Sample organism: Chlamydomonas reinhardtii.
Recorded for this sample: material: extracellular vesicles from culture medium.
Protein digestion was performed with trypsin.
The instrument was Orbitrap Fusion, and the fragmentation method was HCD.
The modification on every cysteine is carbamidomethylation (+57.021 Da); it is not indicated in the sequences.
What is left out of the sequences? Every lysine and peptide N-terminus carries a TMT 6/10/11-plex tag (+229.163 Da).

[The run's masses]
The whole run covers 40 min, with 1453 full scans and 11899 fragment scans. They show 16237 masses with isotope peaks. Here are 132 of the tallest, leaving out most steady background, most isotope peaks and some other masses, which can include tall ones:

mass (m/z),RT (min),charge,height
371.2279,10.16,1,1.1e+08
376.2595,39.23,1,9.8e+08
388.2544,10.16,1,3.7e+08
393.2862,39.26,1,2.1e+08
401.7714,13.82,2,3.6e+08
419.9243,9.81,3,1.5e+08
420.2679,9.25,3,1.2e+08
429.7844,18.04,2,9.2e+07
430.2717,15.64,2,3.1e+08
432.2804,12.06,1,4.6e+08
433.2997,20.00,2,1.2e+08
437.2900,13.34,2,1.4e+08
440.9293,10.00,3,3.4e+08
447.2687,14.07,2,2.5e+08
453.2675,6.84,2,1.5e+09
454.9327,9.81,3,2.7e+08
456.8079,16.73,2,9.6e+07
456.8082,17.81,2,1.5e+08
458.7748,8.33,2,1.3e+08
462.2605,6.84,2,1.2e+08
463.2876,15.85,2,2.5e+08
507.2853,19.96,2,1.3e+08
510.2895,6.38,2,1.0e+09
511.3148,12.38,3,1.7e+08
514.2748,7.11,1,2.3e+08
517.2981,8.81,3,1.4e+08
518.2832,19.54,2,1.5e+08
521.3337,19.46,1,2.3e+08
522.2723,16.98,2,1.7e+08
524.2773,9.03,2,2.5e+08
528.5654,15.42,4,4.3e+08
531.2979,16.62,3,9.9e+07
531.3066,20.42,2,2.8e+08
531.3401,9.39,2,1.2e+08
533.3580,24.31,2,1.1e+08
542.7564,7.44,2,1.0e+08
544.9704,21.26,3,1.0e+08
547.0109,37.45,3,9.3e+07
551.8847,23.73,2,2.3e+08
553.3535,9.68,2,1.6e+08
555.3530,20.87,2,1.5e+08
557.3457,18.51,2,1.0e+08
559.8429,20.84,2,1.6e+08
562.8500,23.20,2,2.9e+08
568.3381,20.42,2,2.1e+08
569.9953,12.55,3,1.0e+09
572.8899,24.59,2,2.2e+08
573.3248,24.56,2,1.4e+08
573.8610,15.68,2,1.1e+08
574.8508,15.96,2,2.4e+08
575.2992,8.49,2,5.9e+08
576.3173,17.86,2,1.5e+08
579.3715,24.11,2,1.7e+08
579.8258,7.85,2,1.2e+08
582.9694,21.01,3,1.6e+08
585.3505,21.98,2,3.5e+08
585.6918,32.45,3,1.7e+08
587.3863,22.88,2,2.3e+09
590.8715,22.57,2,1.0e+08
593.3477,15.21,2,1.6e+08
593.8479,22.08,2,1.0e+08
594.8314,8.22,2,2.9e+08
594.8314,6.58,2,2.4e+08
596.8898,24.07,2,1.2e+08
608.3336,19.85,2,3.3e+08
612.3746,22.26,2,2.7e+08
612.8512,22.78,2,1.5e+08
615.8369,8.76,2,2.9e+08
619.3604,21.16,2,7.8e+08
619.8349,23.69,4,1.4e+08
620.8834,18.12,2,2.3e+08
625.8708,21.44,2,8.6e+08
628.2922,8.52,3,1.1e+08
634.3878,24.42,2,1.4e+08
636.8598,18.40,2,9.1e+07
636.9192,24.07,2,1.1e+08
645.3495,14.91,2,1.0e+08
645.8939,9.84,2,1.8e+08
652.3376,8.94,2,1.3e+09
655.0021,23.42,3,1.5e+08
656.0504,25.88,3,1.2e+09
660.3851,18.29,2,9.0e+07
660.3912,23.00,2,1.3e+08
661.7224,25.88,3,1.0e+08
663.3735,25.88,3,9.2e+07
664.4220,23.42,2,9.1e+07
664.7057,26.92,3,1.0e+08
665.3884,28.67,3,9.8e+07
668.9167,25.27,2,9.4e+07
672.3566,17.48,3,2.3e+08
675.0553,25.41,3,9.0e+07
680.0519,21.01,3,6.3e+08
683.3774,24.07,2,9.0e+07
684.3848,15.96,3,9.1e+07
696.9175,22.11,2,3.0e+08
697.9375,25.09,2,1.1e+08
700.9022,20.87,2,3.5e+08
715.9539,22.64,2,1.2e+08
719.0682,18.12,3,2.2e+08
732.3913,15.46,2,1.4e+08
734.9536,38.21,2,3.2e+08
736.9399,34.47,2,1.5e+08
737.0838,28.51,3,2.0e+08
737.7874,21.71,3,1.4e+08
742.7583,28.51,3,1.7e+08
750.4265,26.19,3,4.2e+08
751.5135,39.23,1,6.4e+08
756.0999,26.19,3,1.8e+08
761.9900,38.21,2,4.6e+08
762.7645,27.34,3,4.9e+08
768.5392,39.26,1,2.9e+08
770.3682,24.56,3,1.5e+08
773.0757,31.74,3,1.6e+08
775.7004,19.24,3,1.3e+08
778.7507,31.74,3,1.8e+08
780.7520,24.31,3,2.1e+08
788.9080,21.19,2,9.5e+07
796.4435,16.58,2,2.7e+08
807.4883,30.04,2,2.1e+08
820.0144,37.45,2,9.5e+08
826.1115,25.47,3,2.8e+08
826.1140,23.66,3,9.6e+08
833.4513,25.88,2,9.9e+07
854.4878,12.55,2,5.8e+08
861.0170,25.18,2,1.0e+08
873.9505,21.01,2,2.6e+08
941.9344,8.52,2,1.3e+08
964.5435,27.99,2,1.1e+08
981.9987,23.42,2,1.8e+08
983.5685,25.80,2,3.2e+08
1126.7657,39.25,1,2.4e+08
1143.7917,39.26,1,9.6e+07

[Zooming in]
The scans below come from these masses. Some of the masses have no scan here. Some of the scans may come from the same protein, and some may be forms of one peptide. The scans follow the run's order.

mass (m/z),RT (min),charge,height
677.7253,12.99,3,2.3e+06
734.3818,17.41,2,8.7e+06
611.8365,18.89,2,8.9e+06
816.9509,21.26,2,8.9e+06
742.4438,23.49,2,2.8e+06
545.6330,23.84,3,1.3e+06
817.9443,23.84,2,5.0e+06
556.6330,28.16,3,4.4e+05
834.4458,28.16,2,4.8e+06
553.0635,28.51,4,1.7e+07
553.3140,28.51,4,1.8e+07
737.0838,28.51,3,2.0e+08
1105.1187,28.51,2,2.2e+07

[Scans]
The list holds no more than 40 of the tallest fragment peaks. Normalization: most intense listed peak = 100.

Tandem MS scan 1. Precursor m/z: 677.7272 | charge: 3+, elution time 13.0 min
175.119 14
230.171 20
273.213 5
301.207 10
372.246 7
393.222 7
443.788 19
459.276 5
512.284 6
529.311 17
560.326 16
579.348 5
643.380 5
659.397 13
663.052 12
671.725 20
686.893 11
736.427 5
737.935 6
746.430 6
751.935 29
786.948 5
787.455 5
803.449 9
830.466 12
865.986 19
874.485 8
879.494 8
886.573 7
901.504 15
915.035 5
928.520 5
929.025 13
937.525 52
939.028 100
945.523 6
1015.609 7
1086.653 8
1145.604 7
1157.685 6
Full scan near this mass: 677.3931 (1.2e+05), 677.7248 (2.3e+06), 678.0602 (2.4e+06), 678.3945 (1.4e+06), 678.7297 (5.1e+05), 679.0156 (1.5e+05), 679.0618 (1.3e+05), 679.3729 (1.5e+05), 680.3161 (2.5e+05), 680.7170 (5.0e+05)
Assigned peaks:
y1	175.12
y5	529.31
y6	886.57
y6(2+)	443.79
y7	1015.61
y8	1086.65
y9	1157.69
y9(2+)	579.35
y11(2+)	643.38
y12(2+)	686.89
y13(2+)	736.43
y14(2+)	786.95
y15(2+)	830.47
y16(2+)	865.99
b1	301.21
b2	372.25
b3	459.28
b4	560.33
b5	659.40
b6	746.43
b7	803.45
b8	874.49
b9	945.52
b11	1145.60
b12(2+)	751.94
b15(2+)	879.49
b16(2+)	929.03
y5-17	512.28
a1	273.21
p-18(3+)	671.73
tag ion	230.17
y14(2+) 13C	787.46
Sequences that fit:
#1 AASTVSGAAAEKPTGVR, 99%
Protein: ACT domain-containing protein (CHLRE_18g749447v5, A0A2K3CNJ5)

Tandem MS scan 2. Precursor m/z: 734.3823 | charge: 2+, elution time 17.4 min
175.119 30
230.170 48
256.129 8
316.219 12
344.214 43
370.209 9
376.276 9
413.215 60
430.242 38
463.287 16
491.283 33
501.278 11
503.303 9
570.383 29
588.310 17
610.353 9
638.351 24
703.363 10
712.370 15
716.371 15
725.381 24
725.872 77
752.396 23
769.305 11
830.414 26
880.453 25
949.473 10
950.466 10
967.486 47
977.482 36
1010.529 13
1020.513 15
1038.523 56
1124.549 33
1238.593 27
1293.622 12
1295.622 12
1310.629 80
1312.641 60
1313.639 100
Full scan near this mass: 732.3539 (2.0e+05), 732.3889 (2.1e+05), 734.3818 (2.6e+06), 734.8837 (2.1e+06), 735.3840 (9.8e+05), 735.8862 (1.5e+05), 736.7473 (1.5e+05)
Assigned peaks:
y1	175.12
y4	430.24
y5	501.28
y6	588.31
y7	716.37
y8	830.41
y9	977.48
y10	1124.55
b1	344.21
b2	491.28
b3	638.35
b4	752.40
b5	880.45
b6	967.49
b7	1038.52
y4-17	413.22
b6-18	949.47
b6-17	950.47
b7-18	1020.51
a1	316.22
a2	463.29
a3	610.35
a7	1010.53
p-18(2+)	725.38
p-17(2+)	725.87
internal-SAP	256.13
tag ion	230.17
Sequences that fit:
#1 NFFNQSAPGTR, 99%
Protein: ACT domain-containing protein (CHLRE_18g749447v5, A0A2K3CNJ5)

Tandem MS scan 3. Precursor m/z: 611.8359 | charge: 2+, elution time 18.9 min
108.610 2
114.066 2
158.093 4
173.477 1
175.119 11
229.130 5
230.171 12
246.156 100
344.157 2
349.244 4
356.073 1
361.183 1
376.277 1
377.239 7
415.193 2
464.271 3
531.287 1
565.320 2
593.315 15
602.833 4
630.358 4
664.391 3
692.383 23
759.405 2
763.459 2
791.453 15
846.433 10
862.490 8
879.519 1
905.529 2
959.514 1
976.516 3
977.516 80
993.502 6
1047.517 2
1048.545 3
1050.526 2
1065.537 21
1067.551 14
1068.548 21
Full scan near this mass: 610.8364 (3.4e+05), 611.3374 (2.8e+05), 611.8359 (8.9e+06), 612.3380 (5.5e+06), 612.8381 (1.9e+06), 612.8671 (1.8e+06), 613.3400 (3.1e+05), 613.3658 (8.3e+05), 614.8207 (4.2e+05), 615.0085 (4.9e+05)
Assigned peaks:
y1	175.12
y2	246.16
y3	361.18
y5	531.29
y6	630.36
y7	759.41
y8	846.43
b1	377.24
b2	464.27
b3	593.32
b4	692.38
b5	791.45
b6	862.49
b7	977.52
b8	1048.55
y1-17	158.09
y2-17	229.13
y3-17	344.16
y4-17	415.19
b7-18	959.51
a1	349.24
a3	565.32
a4	664.39
a5	763.46
p-18(2+)	602.83
tag ion	230.17
Sequences that fit:
#1 FSEVVADAR, 99%
Protein: ACT domain-containing protein (CHLRE_18g749447v5, A0A2K3CNJ5)

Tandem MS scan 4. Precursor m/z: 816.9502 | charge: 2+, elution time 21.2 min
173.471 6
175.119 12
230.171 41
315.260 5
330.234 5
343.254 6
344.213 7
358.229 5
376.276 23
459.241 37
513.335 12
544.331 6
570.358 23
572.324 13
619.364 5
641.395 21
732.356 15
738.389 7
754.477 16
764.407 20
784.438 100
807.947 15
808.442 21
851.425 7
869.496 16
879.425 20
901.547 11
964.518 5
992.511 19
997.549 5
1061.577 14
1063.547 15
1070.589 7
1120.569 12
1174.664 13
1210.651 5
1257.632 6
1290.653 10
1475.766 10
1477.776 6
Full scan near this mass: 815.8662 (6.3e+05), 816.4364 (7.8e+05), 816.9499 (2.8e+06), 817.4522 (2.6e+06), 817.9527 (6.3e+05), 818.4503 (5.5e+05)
Assigned peaks:
y1	175.12
y6	764.41
y7	879.43
y8	992.51
y12	1290.65
b1	343.25
b4	544.33
b6	754.48
b7	869.50
b8	997.55
a1	315.26
p-18(2+)	807.95
p-17(2+)	808.44
tag ion	230.17
Sequences that fit:
#1 LGSGPLDQYQAVR, 95%
Protein: ACT domain-containing protein (CHLRE_18g749447v5, A0A2K3CNJ5)
Apparently also in the isolation window: NDICFLAGHK/2 at m/z 816.95, with y1 376.28, b2 459.24, y2 513.34, y3 570.36, b3 572.32, y4 641.40, b4 732.36, y6 901.55, y7 1061.58, b7 1063.55, b8 1120.57, y8 1174.66, b9 1257.63

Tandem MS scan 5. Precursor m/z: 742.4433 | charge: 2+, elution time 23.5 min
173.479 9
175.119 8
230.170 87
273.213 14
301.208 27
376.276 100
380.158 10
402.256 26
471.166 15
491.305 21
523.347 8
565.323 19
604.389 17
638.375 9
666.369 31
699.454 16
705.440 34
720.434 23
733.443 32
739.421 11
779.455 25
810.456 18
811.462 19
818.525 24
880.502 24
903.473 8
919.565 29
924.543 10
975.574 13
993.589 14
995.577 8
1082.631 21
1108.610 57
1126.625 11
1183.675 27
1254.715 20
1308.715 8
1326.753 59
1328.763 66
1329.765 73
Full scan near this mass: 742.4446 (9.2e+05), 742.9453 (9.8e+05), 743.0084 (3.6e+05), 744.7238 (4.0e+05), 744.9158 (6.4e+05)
Assigned peaks:
y1	376.28
y2	491.31
y3	604.39
y4	705.44
y5	818.53
y6	919.57
y7	1082.63
y8	1183.68
b1	301.21
b2	402.26
b3	565.32
b4	666.37
b5	779.46
b6	880.50
b7	993.59
b8	1108.61
b7-18	975.57
a1	273.21
a4	638.38
p-18(2+)	733.44
tag ion	230.17
Sequences that fit:
#1 ATYTLTLDK, 99%
Protein: Tyrosine-protein kinase ephrin type A/B receptor-like domain-containing protein (CHLRE_16g650600v5, A8J9H7)

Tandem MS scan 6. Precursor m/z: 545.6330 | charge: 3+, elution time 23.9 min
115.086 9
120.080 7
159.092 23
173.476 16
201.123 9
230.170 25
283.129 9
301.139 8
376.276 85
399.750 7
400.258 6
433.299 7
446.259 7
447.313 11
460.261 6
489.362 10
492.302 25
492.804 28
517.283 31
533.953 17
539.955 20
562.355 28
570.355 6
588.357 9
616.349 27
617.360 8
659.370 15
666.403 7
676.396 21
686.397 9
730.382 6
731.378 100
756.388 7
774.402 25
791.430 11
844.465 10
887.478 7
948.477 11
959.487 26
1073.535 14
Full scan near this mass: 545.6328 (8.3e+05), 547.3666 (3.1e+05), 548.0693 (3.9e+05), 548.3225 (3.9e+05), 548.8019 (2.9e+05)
Assigned peaks:
y1	376.28
y2	562.36
y3	676.40
y4	791.43
b2	460.26
b3	517.28
b4	616.35
b5	731.38
b6	844.47
b7	959.49
b8	1073.54
y3-17	659.37
y4-17	774.40
y5-17	887.48
a4	588.36
p-17(3+)	539.96
immonium W	159.09
tag ion	230.17
Sequences that fit:
#1 ETGVDLDNWK, 99%
Protein: ACT domain-containing protein (CHLRE_18g749447v5, A0A2K3CNJ5)

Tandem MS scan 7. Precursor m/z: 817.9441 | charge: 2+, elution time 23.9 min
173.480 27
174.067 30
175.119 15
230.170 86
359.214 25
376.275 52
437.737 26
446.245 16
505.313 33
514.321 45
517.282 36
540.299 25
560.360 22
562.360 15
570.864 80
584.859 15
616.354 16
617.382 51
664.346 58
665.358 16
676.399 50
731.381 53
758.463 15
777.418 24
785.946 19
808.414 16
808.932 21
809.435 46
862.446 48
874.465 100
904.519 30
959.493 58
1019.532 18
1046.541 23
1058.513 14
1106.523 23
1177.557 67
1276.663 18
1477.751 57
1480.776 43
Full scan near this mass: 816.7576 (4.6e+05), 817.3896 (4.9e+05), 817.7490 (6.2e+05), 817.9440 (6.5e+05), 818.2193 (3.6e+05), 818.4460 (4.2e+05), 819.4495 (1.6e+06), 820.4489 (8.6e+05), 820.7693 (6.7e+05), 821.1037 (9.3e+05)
The same neutral mass as scan 6, in a different charge state and at about the same time. Recurring here: that scan's b3, b4, b5, b7, y1, y2 and y3.
Assigned peaks:
y1	376.28
y2	562.36
y3	676.40
y5	904.52
y6	1019.53
y9	1276.66
b1	359.21
b3	517.28
b4	616.35
b5	731.38
b7	959.49
p-18(2+)	808.93
p-17(2+)	809.44
tag ion	230.17
Sequences that fit:
#1 ETGVDLDNWK, 99%
Protein: ACT domain-containing protein (CHLRE_18g749447v5, A0A2K3CNJ5)

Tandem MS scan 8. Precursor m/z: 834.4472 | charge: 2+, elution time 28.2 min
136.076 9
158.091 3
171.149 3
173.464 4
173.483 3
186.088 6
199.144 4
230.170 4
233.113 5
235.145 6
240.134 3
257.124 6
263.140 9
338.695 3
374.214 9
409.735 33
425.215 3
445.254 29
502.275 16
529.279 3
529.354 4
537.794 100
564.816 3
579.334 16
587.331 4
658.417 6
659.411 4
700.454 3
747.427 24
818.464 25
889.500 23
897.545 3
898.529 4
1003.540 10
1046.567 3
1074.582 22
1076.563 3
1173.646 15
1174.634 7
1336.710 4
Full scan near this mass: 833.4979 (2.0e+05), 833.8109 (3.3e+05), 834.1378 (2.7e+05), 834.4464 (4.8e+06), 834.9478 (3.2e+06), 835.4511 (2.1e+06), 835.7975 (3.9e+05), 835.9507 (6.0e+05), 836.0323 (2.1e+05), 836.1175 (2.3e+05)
Assigned peaks:
y2	233.11
b3	579.33
b5	747.43
b6	818.46
b7	889.50
b8	1003.54
b9	1074.58
b10	1173.65
b11	1336.71
internal-PAA	240.13
internal-AAN	257.12
internal-PAAAN	425.22
immonium Y	136.08
tag ion	230.17
Sequences that fit:
#1 TFTPAAANAVYVVD, 99%
Protein: Tyrosine-protein kinase ephrin type A/B receptor-like domain-containing protein (CHLRE_16g650600v5, A8J9H7)

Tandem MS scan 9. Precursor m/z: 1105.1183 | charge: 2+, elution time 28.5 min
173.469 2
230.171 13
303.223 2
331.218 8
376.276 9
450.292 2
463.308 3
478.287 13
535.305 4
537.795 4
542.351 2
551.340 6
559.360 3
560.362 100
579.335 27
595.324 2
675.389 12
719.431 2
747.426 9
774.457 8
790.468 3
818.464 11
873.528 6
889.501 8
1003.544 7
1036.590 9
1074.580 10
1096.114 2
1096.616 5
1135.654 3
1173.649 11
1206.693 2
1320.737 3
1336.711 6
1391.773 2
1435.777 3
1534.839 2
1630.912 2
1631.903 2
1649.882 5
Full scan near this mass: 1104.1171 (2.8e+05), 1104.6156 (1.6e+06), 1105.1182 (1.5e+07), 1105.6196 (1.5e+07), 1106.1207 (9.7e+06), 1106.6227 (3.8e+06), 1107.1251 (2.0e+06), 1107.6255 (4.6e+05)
Against scan 8, this peptide measures about 541.34 Da heavier. The peaks in common include that scan's b3, b5, b6, b7, b8, b9, b10 and b11. Moved by the same mass: scan 8's y2 to 774.46 (y5 here).
Assigned peaks:
y1	376.28
y2	463.31
y3	560.36
y4	675.39
y5	774.46
y6	873.53
y7	1036.59
y8	1135.65
y9	1206.69
y10	1320.74
y11	1391.77
y14	1630.91
b1	331.22
b2	478.29
b3	579.34
b5	747.43
b6	818.46
b7	889.50
b8	1003.54
b9	1074.58
b10	1173.65
b11	1336.71
b12	1435.78
b13	1534.84
b14	1649.88
y3-18	542.35
a1	303.22
a2	450.29
a3	551.34
a5	719.43
a6	790.47
p-18(2+)	1096.11
p-17(2+)	1096.62
tag ion	230.17
y14 13C	1631.90
Sequences that fit:
#1 TFTPAAANAVYVVDPSK, 99%
Protein: Tyrosine-protein kinase ephrin type A/B receptor-like domain-containing protein (CHLRE_16g650600v5, A8J9H7)

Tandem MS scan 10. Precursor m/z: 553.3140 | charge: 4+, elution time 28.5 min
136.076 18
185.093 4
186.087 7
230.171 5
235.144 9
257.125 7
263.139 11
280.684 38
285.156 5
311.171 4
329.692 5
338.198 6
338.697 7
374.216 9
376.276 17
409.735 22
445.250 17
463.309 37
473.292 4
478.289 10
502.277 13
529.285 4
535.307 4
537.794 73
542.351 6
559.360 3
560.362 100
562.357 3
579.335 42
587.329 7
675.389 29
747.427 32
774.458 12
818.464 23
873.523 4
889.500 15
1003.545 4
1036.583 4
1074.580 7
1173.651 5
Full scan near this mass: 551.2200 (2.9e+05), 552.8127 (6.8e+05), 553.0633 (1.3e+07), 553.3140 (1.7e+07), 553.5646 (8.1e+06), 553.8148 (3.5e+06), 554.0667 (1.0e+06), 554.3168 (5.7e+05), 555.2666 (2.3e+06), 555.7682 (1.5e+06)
Assigned peaks:
y1	376.28
y2	463.31
y3	560.36
y3(2+)	280.68
y4	675.39
y4(2+)	338.20
y5	774.46
y6	873.52
y7	1036.58
b2	478.29
b3	579.34
b5	747.43
b6	818.46
b7	889.50
b8	1003.55
b9	1074.58
b10	1173.65
y3-18	542.35
internal-PS	185.09
internal-AN	186.09
internal-VY-28	235.14
internal-AAN	257.13
internal-VY	263.14
internal-NAV	285.16
internal-PAAA	311.17
immonium Y	136.08
tag ion	230.17
y4(2+) 13C	338.70
Sequences that fit:
#1 TFTPAAANAVYVVDPSK at M+1, 99%
Protein: Tyrosine-protein kinase ephrin type A/B receptor-like domain-containing protein (CHLRE_16g650600v5, A8J9H7)

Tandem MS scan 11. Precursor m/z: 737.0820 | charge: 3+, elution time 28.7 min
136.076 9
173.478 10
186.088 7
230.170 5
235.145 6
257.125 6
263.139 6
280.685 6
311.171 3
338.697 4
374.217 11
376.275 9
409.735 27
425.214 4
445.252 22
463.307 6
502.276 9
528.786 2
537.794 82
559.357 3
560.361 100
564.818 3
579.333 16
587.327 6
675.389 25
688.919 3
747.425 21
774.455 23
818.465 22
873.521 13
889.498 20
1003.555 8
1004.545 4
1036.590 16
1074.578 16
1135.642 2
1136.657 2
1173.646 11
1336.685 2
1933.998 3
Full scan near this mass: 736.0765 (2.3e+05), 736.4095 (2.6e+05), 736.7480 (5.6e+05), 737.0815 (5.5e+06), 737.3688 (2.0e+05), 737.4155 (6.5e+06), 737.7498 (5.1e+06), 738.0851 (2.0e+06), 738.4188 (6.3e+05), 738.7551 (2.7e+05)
Same neutral mass as scan 9, in a different charge state and at about the same time. Shared peaks include that scan's y1, y2, y3, y4, y5, y6, y7 and y8.
Assigned peaks:
y1	376.28
y2	463.31
y3	560.36
y3(2+)	280.69
y4	675.39
y5	774.46
y6	873.52
y7	1036.59
y8	1135.64
b3	579.33
b5	747.43
b6	818.47
b7	889.50
b9	1074.58
b10	1173.65
internal-AN	186.09
internal-VY-28	235.15
internal-AAN	257.13
internal-VY	263.14
internal-PAAA	311.17
internal-PAAAN	425.21
immonium Y	136.08
tag ion	230.17
Sequences that fit:
#1 TFTPAAANAVYVVDPSK, 99%
Protein: Tyrosine-protein kinase ephrin type A/B receptor-like domain-containing protein (CHLRE_16g650600v5, A8J9H7)

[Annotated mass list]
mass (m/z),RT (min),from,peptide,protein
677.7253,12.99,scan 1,AASTVSGAAAEKPTGVR,ACT domain-containing protein (A0A2K3CNJ5)
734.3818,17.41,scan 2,NFFNQSAPGTR,ACT domain-containing protein (A0A2K3CNJ5)
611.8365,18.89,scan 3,FSEVVADAR,ACT domain-containing protein (A0A2K3CNJ5)
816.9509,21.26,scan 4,LGSGPLDQYQAVR,ACT domain-containing protein (A0A2K3CNJ5)
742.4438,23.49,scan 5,ATYTLTLDK,Tyrosine-protein kinase ephrin type A/B receptor-like domain-containing protein (A8J9H7)
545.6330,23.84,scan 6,ETGVDLDNWK,ACT domain-containing protein (A0A2K3CNJ5)
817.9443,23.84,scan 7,ETGVDLDNWK,ACT domain-containing protein (A0A2K3CNJ5)
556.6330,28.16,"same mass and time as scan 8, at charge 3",TFTPAAANAVYVVD,Tyrosine-protein kinase ephrin type A/B receptor-like domain-containing protein (A8J9H7)
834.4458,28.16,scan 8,TFTPAAANAVYVVD,Tyrosine-protein kinase ephrin type A/B receptor-like domain-containing protein (A8J9H7)
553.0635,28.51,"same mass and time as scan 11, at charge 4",TFTPAAANAVYVVDPSK,Tyrosine-protein kinase ephrin type A/B receptor-like domain-containing protein (A8J9H7)
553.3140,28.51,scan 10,TFTPAAANAVYVVDPSK at M+1,Tyrosine-protein kinase ephrin type A/B receptor-like domain-containing protein (A8J9H7)
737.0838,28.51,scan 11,TFTPAAANAVYVVDPSK,Tyrosine-protein kinase ephrin type A/B receptor-like domain-containing protein (A8J9H7)
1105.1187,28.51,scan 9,TFTPAAANAVYVVDPSK,Tyrosine-protein kinase ephrin type A/B receptor-like domain-containing protein (A8J9H7)

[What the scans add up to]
- Scans 1, 2, 3, 4, 6 and 7: 5 peptides of ACT domain-containing protein (CHLRE_18g749447v5, A0A2K3CNJ5). These scans cover residues 65-81, 379-389, 614-623, 682-694 and 754-762 of its 923 residues.
- Scans 5, 8, 9, 10 and 11: 3 peptides of Tyrosine-protein kinase ephrin type A/B receptor-like domain-containing protein (CHLRE_16g650600v5, A8J9H7). These scans cover residues 43-51 and 252-268 of its 1987 residues.